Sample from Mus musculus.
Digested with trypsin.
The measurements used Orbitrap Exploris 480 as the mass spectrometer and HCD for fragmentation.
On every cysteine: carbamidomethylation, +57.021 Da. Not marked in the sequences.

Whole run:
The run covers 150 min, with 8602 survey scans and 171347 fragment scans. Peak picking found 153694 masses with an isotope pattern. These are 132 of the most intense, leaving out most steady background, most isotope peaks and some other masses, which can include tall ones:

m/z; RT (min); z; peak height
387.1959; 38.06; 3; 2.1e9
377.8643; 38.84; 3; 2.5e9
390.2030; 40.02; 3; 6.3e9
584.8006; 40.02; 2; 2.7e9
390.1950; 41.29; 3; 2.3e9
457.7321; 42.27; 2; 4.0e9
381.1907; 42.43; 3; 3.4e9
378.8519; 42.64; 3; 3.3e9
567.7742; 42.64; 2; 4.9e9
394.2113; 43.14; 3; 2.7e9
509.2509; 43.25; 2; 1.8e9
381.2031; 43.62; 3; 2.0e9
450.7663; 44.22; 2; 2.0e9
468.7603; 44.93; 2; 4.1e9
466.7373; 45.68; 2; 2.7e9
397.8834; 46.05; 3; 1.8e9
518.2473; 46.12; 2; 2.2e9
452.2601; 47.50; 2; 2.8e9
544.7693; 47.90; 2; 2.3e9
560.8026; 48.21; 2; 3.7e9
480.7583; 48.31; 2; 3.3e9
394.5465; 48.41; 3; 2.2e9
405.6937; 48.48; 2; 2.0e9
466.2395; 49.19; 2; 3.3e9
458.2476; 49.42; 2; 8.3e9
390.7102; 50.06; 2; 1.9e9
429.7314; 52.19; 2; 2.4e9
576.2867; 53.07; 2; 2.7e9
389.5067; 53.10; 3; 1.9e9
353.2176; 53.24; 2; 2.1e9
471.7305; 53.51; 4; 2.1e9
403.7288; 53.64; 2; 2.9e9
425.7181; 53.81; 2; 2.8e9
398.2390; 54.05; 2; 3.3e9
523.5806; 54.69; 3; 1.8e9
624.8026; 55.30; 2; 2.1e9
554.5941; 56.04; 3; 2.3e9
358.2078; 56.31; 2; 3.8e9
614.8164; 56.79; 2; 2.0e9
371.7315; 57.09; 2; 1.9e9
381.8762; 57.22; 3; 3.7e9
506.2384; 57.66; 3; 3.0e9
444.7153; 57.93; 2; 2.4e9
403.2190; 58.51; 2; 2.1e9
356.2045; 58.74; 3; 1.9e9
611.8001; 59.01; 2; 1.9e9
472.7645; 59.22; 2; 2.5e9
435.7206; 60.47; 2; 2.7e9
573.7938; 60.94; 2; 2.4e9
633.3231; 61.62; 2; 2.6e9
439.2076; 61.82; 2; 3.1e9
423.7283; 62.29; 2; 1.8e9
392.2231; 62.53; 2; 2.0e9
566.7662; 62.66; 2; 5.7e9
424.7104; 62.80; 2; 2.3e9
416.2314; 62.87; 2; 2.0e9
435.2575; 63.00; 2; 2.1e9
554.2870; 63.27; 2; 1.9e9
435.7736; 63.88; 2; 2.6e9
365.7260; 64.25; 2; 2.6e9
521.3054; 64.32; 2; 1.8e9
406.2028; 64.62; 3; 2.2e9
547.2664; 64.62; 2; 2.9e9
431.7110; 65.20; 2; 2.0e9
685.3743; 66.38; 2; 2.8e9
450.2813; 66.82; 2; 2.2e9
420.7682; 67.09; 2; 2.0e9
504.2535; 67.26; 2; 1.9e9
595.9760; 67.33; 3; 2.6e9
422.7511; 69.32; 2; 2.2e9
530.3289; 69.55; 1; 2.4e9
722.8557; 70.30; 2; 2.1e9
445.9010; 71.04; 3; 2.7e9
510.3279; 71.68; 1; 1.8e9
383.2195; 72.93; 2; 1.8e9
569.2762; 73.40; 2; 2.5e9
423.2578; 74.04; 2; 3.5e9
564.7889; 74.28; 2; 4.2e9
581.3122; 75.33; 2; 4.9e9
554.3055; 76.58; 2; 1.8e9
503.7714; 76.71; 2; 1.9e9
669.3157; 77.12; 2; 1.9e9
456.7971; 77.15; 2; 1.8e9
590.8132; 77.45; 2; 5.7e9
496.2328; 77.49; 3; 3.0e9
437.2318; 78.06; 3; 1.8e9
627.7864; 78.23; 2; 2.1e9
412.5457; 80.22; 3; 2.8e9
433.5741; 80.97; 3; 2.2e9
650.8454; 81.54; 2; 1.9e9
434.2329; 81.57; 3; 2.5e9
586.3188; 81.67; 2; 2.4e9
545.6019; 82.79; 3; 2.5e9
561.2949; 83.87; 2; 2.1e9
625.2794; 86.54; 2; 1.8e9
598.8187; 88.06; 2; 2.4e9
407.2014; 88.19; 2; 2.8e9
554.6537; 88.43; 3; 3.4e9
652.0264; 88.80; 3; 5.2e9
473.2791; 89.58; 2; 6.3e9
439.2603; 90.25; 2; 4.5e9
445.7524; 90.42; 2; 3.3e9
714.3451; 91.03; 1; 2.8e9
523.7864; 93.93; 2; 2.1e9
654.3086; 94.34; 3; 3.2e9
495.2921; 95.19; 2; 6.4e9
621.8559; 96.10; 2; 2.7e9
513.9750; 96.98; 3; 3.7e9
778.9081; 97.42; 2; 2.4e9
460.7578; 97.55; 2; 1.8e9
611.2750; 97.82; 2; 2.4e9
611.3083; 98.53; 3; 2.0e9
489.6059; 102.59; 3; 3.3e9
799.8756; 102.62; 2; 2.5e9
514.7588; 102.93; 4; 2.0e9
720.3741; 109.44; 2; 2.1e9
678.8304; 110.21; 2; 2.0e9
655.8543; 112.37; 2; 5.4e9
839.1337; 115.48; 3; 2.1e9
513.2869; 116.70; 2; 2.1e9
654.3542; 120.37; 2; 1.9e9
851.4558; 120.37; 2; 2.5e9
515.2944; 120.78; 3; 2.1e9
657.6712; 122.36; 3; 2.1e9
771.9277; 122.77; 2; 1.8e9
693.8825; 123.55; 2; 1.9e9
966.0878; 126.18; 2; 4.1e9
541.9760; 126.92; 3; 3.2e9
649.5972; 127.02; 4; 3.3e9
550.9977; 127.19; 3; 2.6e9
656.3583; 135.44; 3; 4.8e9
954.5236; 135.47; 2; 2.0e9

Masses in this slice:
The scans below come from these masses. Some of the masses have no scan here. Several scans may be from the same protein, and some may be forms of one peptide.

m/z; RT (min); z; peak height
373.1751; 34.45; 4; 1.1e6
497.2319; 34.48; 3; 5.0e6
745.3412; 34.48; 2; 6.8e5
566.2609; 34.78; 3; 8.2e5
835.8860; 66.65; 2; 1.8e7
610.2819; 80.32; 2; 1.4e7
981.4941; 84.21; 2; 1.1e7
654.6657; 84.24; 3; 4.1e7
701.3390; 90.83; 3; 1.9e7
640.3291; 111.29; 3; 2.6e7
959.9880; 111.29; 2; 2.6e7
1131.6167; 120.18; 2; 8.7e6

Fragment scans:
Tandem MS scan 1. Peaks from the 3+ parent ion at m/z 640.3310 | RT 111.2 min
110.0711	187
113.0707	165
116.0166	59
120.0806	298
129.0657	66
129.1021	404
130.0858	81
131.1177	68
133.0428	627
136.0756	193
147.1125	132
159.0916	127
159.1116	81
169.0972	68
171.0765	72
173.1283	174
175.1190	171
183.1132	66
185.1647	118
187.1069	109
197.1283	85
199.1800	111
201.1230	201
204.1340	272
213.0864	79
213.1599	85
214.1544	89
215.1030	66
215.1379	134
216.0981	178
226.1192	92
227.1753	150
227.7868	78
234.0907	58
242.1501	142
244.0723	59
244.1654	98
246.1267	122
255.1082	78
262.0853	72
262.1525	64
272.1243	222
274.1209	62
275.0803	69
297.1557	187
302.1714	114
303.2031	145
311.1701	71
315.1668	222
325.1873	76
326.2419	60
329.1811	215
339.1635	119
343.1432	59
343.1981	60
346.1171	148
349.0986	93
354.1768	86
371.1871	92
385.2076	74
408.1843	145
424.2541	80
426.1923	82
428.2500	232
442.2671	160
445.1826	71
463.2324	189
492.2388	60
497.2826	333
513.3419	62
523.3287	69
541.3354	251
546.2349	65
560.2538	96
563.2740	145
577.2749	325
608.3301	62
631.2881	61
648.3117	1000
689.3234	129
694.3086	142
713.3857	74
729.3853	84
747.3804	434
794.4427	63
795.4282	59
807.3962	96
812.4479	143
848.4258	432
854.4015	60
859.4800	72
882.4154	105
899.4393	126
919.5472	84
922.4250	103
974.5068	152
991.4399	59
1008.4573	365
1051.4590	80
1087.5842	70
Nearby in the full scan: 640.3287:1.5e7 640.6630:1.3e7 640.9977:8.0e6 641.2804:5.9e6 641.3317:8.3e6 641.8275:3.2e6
Peak labels: y1 +K at 147.1125; y2 +G at 204.1340; y3 +V at 303.2031; y4 +C at 463.2324; y5 +N at 577.2749; y6 +A at 648.3117; y7 +V at 747.3804; y8 +T at 848.4258; y9 +C at 1008.4573; b2 +VS at 187.1069; b3 +Q at 315.1668; b4 +L at 428.2500; b5 +L at 541.3354; b8 +VDG at 812.4479; y1-H2O at 129.1021; y1-NH3 at 130.0858; y5-NH3 at 560.2538; y6-NH3 at 631.2881; y9-NH3 at 991.4399; b2-H2O at 169.0972; b3-H2O at 297.1557; b8-H2O at 794.4427; b8-NH3 at 795.4282; a2 at 159.1116; a5 at 513.3419; internal-VDG at 272.1243; internal-SQL-H2O at 311.1701; internal-LLV at 326.2419; internal-SQL at 329.1811; internal-ANC at 346.1171; internal-LVDG at 385.2076; internal-SQLL at 442.2671; internal-VANC at 445.1826; imm C(cam) at 133.0428
Assignment: VSQLLVDGVCTVANCVGK (99%)
Likely co-fragmented peptide: ETEDLMAWMR, charge 2, m/z 641.28; its peaks: y1 at 175.1190; y3 at 492.2388; y4 at 563.2740; y6 at 807.3962; y7 at 922.4250

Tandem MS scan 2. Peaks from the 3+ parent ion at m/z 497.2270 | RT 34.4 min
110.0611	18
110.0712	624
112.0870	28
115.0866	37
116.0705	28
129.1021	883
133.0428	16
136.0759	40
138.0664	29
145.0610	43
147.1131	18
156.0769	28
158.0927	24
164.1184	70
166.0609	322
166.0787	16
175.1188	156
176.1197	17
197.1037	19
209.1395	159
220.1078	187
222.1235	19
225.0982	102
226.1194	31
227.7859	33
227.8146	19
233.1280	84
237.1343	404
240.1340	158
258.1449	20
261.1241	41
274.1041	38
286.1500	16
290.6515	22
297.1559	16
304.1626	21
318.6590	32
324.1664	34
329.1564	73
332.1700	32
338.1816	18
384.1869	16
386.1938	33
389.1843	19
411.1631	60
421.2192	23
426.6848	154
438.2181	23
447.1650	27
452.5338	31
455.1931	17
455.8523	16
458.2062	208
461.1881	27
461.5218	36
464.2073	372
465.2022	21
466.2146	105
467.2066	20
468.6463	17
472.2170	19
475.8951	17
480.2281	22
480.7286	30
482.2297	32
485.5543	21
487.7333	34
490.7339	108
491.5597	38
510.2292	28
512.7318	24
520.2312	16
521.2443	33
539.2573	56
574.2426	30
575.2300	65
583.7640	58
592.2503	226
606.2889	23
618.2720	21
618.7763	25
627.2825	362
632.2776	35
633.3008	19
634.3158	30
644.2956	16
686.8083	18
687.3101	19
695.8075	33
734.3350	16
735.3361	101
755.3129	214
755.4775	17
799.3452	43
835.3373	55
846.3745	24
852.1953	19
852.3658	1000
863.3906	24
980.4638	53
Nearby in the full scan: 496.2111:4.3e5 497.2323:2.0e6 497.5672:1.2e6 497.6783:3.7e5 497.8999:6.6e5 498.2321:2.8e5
Peak labels: y1 +R at 175.1188; y2 +E at 304.1626; y4 +QC at 592.2503; y5 +Y at 755.3129; y6 +P at 852.3658; y6^2+ at 426.6848; y7 +K at 980.4638; y7^2+ at 490.7339; y9^2+ +GE at 583.7640; y10^2+ +S at 627.2825; y11^2+ +H at 695.8075; y11^3+ at 464.2073; b2 +VH at 237.1343; b3 +S at 324.1664; b5 +GE at 510.2292; y1-NH3 at 158.0927; y2-H2O at 286.1500; y3-NH3 at 447.1650; y4-H2O at 574.2426; y6-NH3 at 835.3373; y10-H2O^2+ at 618.2720; y11-H2O^2+ at 686.8083; a2 at 209.1395; precursor-NH3^3+ at 491.5597; internal-SG at 145.0610; internal-HS-CO at 197.1037; internal-HS at 225.0982; internal-PY-CO at 233.1280; internal-EK-H2O at 240.1340; internal-EK at 258.1449; internal-PY at 261.1241; internal-SGE at 274.1041; internal-PYQ at 389.1843; internal-HSGE at 411.1631; imm H at 110.0712; imm R-NH3 at 112.0870; imm C(cam) at 133.0428; imm Y at 136.0759; y10-H2O^2+ M+1 at 618.7763; y11-H2O^2+ M+1 at 687.3101
Assignment: VHSGEKPYQCER (90%)

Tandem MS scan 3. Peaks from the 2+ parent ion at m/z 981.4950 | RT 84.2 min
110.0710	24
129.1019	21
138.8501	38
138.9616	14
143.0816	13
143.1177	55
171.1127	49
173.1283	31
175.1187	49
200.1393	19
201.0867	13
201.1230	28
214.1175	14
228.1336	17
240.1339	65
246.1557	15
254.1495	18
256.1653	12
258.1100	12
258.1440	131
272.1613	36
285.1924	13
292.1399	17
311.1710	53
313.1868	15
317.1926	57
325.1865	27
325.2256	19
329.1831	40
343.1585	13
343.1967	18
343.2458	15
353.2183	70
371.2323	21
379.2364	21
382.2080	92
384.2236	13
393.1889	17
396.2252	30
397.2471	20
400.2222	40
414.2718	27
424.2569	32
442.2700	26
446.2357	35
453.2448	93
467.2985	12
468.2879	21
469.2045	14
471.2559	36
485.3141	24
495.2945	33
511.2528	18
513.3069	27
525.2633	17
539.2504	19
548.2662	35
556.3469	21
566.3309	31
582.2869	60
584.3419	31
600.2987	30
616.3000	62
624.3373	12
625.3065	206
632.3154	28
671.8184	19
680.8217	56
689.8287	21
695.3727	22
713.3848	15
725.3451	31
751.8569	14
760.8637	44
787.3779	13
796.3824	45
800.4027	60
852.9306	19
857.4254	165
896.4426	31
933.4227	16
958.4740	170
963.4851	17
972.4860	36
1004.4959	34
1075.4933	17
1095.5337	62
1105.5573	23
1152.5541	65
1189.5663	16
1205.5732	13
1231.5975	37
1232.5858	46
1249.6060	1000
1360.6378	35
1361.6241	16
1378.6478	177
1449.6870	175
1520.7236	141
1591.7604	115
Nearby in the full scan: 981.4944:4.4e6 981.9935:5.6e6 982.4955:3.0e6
Peak labels: y1 +R at 175.1187; y2 +A at 246.1557; y3 +A at 317.1926; y4 +E at 446.2357; y5 +W at 632.3154; y7 +PA at 800.4027; y8 +G at 857.4254; y9 +T at 958.4740; y10 +H at 1095.5337; y10^2+ at 548.2662; y11 +G at 1152.5541; y12 +P at 1249.6060; y12^2+ at 625.3065; y13 +E at 1378.6478; y13^2+ at 689.8287; y14 +A at 1449.6870; y14^2+ at 725.3451; y15 +A at 1520.7236; y15^2+ at 760.8637; y16 +A at 1591.7604; y16^2+ at 796.3824; y17^2+ +I at 852.9306; y18^2+ +S at 896.4426; b2 +GI at 171.1127; b3 +S at 258.1440; b4 +I at 371.2323; b5 +A at 442.2700; b6 +A at 513.3069; b7 +A at 584.3419; b8 +E at 713.3848; b12 at 1105.5573; y12-H2O at 1231.5975; y12-NH3 at 1232.5858; y12-H2O^2+ at 616.3000; y13-H2O at 1360.6378; y13-NH3 at 1361.6241; y13-H2O^2+ at 680.8217; y15-H2O^2+ at 751.8569; y16-H2O^2+ at 787.3779; b3-H2O at 240.1339; b4-H2O at 353.2183; b5-H2O at 424.2569; b6-H2O at 495.2945; b7-H2O at 566.3309; b8-H2O at 695.3727; a2 at 143.1177; a5 at 414.2718; a7 at 556.3469; precursor-H2O^2+ at 972.4860; internal-AA at 143.0816; internal-IS-CO at 173.1283; internal-AE at 201.0867; internal-IS at 201.1230; internal-AAA at 214.1175; internal-SIA-H2O at 254.1495; internal-IAA at 256.1653; internal-SIA at 272.1613; internal-PGH at 292.1399; internal-AAAE at 343.1585; internal-SIAA at 343.1967; internal-PGHT at 393.1889; imm H at 110.0710
Assignment: GISIAAAEPGHTGPAWEAAR (99%)

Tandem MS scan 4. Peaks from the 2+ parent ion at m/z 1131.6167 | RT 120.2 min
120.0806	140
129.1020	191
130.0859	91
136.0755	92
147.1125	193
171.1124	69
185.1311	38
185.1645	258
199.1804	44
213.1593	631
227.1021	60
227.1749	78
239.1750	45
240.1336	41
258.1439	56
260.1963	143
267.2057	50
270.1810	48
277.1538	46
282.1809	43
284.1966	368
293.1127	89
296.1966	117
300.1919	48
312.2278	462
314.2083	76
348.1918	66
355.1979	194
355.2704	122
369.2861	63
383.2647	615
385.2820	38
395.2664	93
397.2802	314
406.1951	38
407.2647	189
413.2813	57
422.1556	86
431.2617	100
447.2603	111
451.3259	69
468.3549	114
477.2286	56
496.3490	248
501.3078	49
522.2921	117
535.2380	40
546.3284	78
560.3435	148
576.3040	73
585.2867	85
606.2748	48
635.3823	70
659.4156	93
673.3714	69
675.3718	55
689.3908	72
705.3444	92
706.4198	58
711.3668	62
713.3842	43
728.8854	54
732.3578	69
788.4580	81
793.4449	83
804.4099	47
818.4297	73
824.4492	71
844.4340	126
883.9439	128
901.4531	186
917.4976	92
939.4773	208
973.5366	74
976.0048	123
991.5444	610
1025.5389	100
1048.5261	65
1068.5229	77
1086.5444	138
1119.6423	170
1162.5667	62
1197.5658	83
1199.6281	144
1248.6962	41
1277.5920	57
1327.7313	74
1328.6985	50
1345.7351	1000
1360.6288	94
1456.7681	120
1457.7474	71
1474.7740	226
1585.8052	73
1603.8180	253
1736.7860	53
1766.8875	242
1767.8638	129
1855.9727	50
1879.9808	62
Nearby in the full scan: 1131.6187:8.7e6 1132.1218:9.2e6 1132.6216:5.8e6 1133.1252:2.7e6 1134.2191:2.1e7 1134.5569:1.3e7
Peak labels: y1 +K at 147.1125; y2 +L at 260.1963; y3 +F at 407.2647; y4 +D at 522.2921; y5 +L at 635.3823; y6 +A at 706.4198; y7 +S at 793.4449; y9 +PT at 991.5444; y10 +K at 1119.6423; y12 +PE at 1345.7351; y12^2+ at 673.3714; y13 +E at 1474.7740; y14 +E at 1603.8180; y15 +Y at 1766.8875; y15^2+ at 883.9439; y16 +L at 1879.9808; y17^2+ +A at 976.0048; y18^2+ +V at 1025.5389; b2 +VL at 213.1593; b3 +V at 312.2278; b4 +A at 383.2647; b5 +L at 496.3490; b6 +Y at 659.4156; b7 +E at 788.4580; b8 +E at 917.4976; b17 at 1855.9727; y1-H2O at 129.1020; y1-NH3 at 130.0859; y6-NH3 at 689.3908; y9-H2O at 973.5366; y12-H2O at 1327.7313; y12-NH3 at 1328.6985; y13-H2O at 1456.7681; y13-NH3 at 1457.7474; y13-H2O^2+ at 728.8854; y14-H2O at 1585.8052; a2 at 185.1645; a4 at 355.2704; a5 at 468.3549; internal-VA at 171.1124; internal-EP at 227.1021; internal-EK-H2O at 240.1336; internal-EK at 258.1439; internal-LY at 277.1538; internal-LVA at 284.1966; internal-YE at 293.1127; internal-ALY at 348.1918; internal-PEK at 355.1979; internal-LVAL at 397.2802; internal-LYE at 406.1951; internal-YEE at 422.1556; internal-VALY at 447.2603; internal-LYEE at 535.2380; internal-PTSALD at 585.2867; imm F at 120.0806; imm Y at 136.0755
Assignment: VLVALYEEPEKPTSALDFLK (99%)

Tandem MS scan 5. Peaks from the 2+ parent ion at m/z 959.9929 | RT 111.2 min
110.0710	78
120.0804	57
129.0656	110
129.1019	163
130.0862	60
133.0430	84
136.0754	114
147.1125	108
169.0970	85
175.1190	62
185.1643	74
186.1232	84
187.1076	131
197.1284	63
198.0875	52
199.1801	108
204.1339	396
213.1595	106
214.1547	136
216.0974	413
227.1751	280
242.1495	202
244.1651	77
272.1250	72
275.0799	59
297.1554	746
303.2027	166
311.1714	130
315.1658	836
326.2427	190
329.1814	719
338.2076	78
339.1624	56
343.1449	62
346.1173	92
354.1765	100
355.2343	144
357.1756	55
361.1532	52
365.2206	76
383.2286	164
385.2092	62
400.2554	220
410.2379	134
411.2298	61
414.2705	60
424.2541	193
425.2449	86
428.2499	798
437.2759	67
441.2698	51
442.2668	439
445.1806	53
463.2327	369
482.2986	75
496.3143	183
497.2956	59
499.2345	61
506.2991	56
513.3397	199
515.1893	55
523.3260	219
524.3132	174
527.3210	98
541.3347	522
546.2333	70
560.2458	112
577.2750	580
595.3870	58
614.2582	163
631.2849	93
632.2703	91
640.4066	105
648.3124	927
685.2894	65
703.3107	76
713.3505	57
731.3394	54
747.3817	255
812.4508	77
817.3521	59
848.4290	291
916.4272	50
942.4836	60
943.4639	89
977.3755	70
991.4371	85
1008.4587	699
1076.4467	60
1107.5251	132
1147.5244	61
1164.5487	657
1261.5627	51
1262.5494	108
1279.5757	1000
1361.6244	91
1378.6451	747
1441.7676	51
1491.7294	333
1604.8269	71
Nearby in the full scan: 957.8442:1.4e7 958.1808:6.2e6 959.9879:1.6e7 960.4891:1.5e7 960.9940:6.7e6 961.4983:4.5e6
Same neutral mass as scan 1, at another charge and at about the same time. Shared peaks include that scan's y2, y3, y4, y5, y6, y7, y8 and y9.
Peak labels: y1 +K at 147.1125; y2 +G at 204.1339; y3 +V at 303.2027; y4 +C at 463.2327; y5 +N at 577.2750; y6 +A at 648.3124; y7 +V at 747.3817; y8 +T at 848.4290; y9 +C at 1008.4587; y10 +V at 1107.5251; y11 +G at 1164.5487; y12 +D at 1279.5757; y13 +V at 1378.6451; y14 +L at 1491.7294; b2 +VS at 187.1076; b3 +Q at 315.1658; b4 +L at 428.2499; b5 +L at 541.3347; b6 +V at 640.4066; b8 +DG at 812.4508; y1-H2O at 129.1019; y1-NH3 at 130.0862; y2-H2O at 186.1232; y5-NH3 at 560.2458; y6-NH3 at 631.2849; y9-NH3 at 991.4371; y11-NH3 at 1147.5244; y12-H2O at 1261.5627; y12-NH3 at 1262.5494; y13-NH3 at 1361.6244; b2-H2O at 169.0970; b3-H2O at 297.1554; b4-H2O at 410.2379; b5-H2O at 523.3260; a4 at 400.2554; a5 at 513.3397; internal-LV-CO at 185.1643; internal-SQ-H2O at 198.0875; internal-LL-CO at 199.1801; internal-LV at 213.1595; internal-QL-CO at 214.1547; internal-SQ at 216.0974; internal-LL at 227.1751; internal-QL at 242.1495; internal-VDG at 272.1250; internal-NC at 275.0799; internal-SQL-H2O at 311.1714; internal-LLV at 326.2427; internal-SQL at 329.1814; internal-VCT-H2O at 343.1449; internal-ANC at 346.1173; internal-QLL at 355.2343; internal-VCT at 361.1532; internal-LVDG at 385.2092; internal-LLVD at 441.2698; internal-SQLL at 442.2668; imm C(cam) at 133.0430
Assignment: VSQLLVDGVCTVANCVGK (99%)

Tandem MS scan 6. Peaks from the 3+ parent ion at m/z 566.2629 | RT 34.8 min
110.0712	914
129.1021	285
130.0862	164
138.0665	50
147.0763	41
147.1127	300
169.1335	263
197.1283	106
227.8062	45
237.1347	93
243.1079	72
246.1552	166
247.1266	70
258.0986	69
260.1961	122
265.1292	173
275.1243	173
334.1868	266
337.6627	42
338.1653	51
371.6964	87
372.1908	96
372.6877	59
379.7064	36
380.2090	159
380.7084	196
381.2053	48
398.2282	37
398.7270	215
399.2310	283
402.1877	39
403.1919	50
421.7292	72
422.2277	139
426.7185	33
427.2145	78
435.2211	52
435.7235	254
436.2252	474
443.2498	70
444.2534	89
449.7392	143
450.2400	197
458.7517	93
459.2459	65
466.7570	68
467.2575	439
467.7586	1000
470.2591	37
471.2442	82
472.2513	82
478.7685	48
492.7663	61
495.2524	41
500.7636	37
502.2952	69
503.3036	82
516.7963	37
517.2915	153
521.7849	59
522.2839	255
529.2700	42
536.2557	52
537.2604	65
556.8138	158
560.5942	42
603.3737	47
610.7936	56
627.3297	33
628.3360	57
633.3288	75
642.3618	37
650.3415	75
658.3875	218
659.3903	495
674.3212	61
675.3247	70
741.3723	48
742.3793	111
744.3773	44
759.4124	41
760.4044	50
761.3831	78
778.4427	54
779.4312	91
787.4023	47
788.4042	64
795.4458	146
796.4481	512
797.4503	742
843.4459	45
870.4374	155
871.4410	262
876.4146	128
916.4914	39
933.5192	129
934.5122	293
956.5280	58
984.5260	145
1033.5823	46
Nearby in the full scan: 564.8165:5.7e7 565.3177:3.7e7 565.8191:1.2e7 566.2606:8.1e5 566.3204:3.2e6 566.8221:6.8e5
Peak labels: y2 +AR at 246.1552; y6 at 633.3288; y7 +Q at 761.3831; y8 +D at 876.4146; y9^2+ +I at 495.2524; y12^2+ +GSS at 610.7936; y4-NH3 at 472.2513; y7-H2O^2+ at 372.1908; y7-NH3^2+ at 372.6877
Assignment: QSSSSGSSIDQGSKDAR (90%)

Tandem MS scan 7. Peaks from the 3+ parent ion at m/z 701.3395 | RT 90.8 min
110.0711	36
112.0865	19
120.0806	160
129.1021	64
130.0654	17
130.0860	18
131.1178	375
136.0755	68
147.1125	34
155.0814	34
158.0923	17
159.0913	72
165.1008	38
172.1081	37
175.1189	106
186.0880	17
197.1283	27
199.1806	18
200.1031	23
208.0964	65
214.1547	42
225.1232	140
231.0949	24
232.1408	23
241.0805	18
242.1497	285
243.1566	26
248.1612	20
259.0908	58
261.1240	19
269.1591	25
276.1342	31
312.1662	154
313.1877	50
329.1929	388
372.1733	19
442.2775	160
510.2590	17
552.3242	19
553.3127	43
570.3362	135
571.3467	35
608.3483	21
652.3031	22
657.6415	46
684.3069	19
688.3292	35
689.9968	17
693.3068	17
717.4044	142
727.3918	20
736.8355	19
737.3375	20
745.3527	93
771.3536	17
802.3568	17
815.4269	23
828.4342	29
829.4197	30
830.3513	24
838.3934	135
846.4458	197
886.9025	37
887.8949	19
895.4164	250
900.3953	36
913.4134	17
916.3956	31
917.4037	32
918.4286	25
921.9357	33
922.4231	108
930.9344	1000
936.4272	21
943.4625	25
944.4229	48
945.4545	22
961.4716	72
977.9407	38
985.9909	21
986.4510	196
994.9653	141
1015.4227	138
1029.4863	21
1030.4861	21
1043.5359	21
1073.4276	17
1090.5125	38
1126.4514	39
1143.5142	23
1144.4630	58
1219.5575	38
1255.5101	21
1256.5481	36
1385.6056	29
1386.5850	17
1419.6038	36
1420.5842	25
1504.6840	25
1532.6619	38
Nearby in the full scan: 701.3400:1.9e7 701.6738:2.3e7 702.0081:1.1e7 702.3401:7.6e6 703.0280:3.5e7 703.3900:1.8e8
Peak labels: y1 +R at 175.1189; y2 +G at 232.1408; y3 +P at 329.1929; y3^2+ at 165.1008; y4 +I at 442.2775; y5 +Q at 570.3362; y6 +F at 717.4044; y7 +E at 846.4458; y8 +D at 961.4716; y9 +E at 1090.5125; y10 +E at 1219.5575; y11^2+ +R at 688.3292; y12^2+ +N at 745.3527; y13^2+ +W at 838.3934; y14^2+ +N at 895.4164; y15^2+ +A at 930.9344; y16^2+ +Q at 994.9653; b2 +LQ at 242.1497; b3 +A at 313.1877; b11 at 1385.6056; b11^2+ at 693.3068; b12 +F at 1532.6619; y1-NH3 at 158.0923; y3-NH3 at 312.1662; y5-NH3 at 553.3127; y7-H2O at 828.4342; y7-NH3 at 829.4197; y8-H2O at 943.4625; y12-NH3^2+ at 736.8355; y14-NH3^2+ at 886.9025; y15-H2O^2+ at 921.9357; y15-NH3^2+ at 922.4231; y16-NH3^2+ at 986.4510; b2-NH3 at 225.1232; b11-H2O^2+ at 684.3069; a2 at 214.1547; a12 at 1504.6840; internal-PG at 155.0814; internal-QA-CO at 172.1081; internal-AN at 186.0880; internal-QA at 200.1031; internal-EE-CO at 231.0949; internal-EE-H2O at 241.0805; internal-EE at 259.0908; internal-FQ at 276.1342; imm R-NH3 at 112.0865; imm F at 120.0806; imm W at 159.0913; y12-NH3^2+ M+1 at 737.3375
Assignment: LQANWNREEDEFQIPGR (99%)

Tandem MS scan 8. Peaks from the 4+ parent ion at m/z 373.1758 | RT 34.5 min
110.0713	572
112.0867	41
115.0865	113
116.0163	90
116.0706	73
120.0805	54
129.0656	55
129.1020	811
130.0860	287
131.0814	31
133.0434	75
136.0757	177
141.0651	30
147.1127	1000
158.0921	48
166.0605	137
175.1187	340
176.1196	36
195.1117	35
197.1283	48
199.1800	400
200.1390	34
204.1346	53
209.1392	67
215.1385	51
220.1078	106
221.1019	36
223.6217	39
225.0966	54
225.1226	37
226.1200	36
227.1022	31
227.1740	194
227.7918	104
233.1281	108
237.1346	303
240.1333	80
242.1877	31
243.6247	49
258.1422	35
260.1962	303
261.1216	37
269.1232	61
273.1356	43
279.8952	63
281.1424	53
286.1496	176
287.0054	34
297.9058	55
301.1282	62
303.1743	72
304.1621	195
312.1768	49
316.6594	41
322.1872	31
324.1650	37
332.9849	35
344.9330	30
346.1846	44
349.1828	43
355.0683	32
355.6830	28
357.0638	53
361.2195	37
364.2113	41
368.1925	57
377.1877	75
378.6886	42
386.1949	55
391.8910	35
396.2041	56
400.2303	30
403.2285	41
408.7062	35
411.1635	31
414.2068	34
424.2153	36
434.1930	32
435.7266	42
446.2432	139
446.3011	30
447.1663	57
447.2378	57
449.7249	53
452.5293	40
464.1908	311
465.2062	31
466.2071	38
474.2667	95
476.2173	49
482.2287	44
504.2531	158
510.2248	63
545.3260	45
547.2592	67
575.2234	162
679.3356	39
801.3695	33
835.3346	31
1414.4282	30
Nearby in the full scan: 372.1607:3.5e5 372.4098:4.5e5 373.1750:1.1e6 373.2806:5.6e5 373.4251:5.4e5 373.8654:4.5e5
Same neutral mass as scan 2, at another charge and at about the same time. Shared peaks include scan 2's b2, b3, b5, y1 and y2.
Peak labels: y1 +R at 175.1187; y2 +E at 304.1621; y3 +C at 464.1908; b2 +VH at 237.1346; b3 +S at 324.1650; b5 +GE at 510.2248; b7^2+ +KP at 368.1925; b8^2+ +Y at 449.7249; y1-NH3 at 158.0921; y2-H2O at 286.1496; y3-NH3 at 447.1663; y4-NH3 at 575.2234; y6-NH3 at 835.3346; a2 at 209.1392; internal-HSGE at 411.1635; imm H at 110.0713; imm R-NH3 at 112.0867; imm C(cam) at 133.0434; imm Y at 136.0757
Assignment: VHSGEKPYQCER (99%)

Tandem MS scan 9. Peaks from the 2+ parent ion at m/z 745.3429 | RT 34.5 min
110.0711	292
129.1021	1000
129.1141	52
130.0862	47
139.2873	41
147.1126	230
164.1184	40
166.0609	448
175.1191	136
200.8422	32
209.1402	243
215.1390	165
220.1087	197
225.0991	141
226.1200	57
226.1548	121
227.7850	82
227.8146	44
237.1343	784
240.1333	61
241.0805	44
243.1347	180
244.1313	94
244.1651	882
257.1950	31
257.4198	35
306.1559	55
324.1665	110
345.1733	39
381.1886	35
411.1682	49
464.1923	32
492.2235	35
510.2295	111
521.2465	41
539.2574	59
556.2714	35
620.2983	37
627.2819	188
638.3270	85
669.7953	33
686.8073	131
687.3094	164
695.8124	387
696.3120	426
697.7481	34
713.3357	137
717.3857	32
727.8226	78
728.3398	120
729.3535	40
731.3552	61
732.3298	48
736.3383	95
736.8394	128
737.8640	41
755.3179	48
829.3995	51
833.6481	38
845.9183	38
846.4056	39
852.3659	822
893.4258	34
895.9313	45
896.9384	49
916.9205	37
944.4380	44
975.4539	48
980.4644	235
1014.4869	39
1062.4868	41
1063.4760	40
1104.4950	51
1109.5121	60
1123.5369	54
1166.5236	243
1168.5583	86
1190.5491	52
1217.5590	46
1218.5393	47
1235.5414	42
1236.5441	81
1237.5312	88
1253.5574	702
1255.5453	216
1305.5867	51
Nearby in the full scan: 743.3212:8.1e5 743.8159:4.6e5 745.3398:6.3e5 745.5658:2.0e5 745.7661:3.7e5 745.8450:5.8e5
The same neutral mass as scan 8, in a different charge state and at about the same time. Recurring here: that scan's b2, b3, b5, y1 and y3.
Peak labels: y1 +R at 175.1191; y3 +CE at 464.1923; y5 +YQ at 755.3179; y6 +P at 852.3659; y7 +K at 980.4644; y8 +E at 1109.5121; y9 +G at 1166.5236; y10 +S at 1253.5574; y10^2+ at 627.2819; y11^2+ +H at 695.8124; b2 +VH at 237.1343; b3 +S at 324.1665; b4 +G at 381.1886; b5 +E at 510.2295; b6 +K at 638.3270; y10-H2O at 1235.5414; y11-H2O^2+ at 686.8073; b3-H2O at 306.1559; b5-H2O at 492.2235; a2 at 209.1402; precursor-H2O^2+ at 736.3383; precursor-NH3^2+ at 736.8394; internal-HS at 225.0991; internal-KP at 226.1548; imm H at 110.0711; imm R at 129.1141; y11-H2O^2+ M+1 at 687.3094; y11^2+ M+1 at 696.3120
Assignment: VHSGEKPYQCER (99%)

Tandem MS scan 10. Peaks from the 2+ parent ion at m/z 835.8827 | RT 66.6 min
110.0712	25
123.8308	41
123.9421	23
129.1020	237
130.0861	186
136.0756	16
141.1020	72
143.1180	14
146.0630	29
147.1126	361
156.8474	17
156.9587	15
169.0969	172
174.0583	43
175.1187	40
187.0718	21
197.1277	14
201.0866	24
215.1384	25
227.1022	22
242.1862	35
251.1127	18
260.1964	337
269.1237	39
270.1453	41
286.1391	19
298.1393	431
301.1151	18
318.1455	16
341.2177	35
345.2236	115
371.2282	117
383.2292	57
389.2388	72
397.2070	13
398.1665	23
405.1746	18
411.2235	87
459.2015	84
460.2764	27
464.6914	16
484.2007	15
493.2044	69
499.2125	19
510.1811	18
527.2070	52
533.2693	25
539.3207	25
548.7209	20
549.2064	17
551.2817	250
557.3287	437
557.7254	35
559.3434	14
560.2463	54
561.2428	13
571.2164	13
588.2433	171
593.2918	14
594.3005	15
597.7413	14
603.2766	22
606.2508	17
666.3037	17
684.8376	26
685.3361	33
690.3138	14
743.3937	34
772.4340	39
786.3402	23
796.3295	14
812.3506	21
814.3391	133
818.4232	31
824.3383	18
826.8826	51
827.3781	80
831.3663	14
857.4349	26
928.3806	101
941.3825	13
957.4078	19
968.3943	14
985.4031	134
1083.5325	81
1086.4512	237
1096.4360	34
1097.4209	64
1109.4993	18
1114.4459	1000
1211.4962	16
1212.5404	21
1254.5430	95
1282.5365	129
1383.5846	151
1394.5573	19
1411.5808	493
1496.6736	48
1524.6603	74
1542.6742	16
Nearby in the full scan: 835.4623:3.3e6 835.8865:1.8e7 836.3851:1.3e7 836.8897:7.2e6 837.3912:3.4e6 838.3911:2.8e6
Peak labels: y1 +K at 147.1126; y2 +I at 260.1964; y3 +E at 389.2388; y4 +A at 460.2764; y5 +P at 557.3287; y7 +GE at 743.3937; y8 +N at 857.4349; y10 +PE at 1083.5325; y12^2+ +RE at 684.8376; b1 +(+42.01)-M at 174.0583; b3 +ER at 459.2015; b4 +E at 588.2433; b6 +PE at 814.3391; b7 +N at 928.3806; b7^2+ at 464.6914; b8 +G at 985.4031; b8^2+ at 493.2044; b9 +E at 1114.4459; b9^2+ at 557.7254; b10 +P at 1211.4962; b10^2+ at 606.2508; b11 +A at 1282.5365; b12 +E at 1411.5808; b13 +I at 1524.6603; y1-H2O at 129.1020; y1-NH3 at 130.0861; y2-H2O at 242.1862; y3-H2O at 371.2282; y5-H2O at 539.3207; b4-NH3 at 571.2164; b6-H2O at 796.3295; b8-H2O^2+ at 484.2007; b9-H2O at 1096.4360; b9-NH3 at 1097.4209; b9-H2O^2+ at 548.7209; b10-NH3^2+ at 597.7413; b12-NH3 at 1394.5573; a1 at 146.0630; a4 at 560.2463; a6 at 786.3402; a8 at 957.4078; a9 at 1086.4512; a11 at 1254.5430; a12 at 1383.5846; a13 at 1496.6736; precursor-H2O^2+ at 826.8826; precursor-NH3^2+ at 827.3781; internal-PA-CO at 141.1020; internal-PA at 169.0969; internal-GE at 187.0718; internal-AE at 201.0866; internal-EP at 227.1022; internal-EPA at 298.1393; internal-ENG at 301.1151; internal-PENG at 398.1665; internal-PAEI at 411.2235; internal-PENGE at 527.2070; y12^2+ M+1 at 685.3361
Assignment: (+42.01)-MEREPENGEPAEIK (90%)

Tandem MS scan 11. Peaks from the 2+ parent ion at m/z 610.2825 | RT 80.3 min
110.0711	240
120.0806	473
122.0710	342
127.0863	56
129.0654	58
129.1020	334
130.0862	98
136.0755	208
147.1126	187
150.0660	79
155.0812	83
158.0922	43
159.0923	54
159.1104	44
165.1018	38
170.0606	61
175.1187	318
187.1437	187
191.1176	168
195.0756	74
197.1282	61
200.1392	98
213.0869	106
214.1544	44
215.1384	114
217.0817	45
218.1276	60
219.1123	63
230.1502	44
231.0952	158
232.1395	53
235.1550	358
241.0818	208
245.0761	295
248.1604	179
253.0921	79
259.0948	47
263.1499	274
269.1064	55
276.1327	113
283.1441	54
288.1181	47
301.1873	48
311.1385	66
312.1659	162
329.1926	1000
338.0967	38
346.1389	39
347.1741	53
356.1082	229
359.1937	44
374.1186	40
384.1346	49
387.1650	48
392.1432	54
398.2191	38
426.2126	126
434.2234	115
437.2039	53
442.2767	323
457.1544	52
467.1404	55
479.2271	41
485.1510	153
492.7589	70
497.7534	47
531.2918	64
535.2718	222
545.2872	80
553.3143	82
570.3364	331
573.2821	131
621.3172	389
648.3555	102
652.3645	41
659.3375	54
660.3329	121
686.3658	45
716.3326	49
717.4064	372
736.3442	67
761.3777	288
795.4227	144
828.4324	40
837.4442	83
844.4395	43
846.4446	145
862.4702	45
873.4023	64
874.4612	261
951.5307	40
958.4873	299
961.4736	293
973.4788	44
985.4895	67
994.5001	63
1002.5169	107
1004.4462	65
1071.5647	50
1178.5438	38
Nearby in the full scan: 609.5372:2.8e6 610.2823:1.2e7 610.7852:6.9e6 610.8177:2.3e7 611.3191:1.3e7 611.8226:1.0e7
Relative to scan 7, this peptide measures about 882.45 Da lighter. Recurring here: scan 7's y1, y2, y3, y4, y5, y6, y7 and y8.
Peak labels: y1 +R at 175.1187; y2 +G at 232.1395; y3 +P at 329.1926; y4 +I at 442.2767; y5 +Q at 570.3364; y6 +F at 717.4064; y7 +E at 846.4446; y8 +D at 961.4736; b2 +EE at 259.0948; b3 +D at 374.1186; y1-NH3 at 158.0922; y3-NH3 at 312.1659; y5-NH3 at 553.3143; y7-H2O at 828.4324; b2-H2O at 241.0818; b3-H2O at 356.1082; b4-H2O at 485.1510; a2 at 231.0952; internal-DEF at 392.1432; imm F at 120.0806
Assignment: EEDEFQIPGR (99%)
Likely co-fragmented peptide: AFQLTEENIR, charge 2, m/z 610.82; its peaks: b2 at 219.1123; y4 at 531.2918; y5 at 660.3329; y6 at 761.3777; y7 at 874.4612; y8 at 1002.5169

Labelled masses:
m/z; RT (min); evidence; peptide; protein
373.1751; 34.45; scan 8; VHSGEKPYQCER; Znf740
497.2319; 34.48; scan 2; VHSGEKPYQCER; Znf740
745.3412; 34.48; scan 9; VHSGEKPYQCER; Znf740
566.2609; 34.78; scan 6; QSSSSGSSIDQGSKDAR; Spart
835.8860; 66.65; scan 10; (+42.01)-MEREPENGEPAEIK; Spart
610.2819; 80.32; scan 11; EEDEFQIPGR; Spart
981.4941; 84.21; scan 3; GISIAAAEPGHTGPAWEAAR; Spart
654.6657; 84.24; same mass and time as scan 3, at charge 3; GISIAAAEPGHTGPAWEAAR; Spart
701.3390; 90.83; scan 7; LQANWNREEDEFQIPGR; Spart
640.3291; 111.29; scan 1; VSQLLVDGVCTVANCVGK; Spart
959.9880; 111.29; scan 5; VSQLLVDGVCTVANCVGK; Spart
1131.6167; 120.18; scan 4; VLVALYEEPEKPTSALDFLK; Mycbp

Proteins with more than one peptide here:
- Scans 1, 3, 5, 6, 7, 10 and 11: 6 peptides of Spartin (Spart, Q8R1X6). These scans cover residues 1-14, 56-75, 335-351, 369-385 and 494-511 of its 671 residues.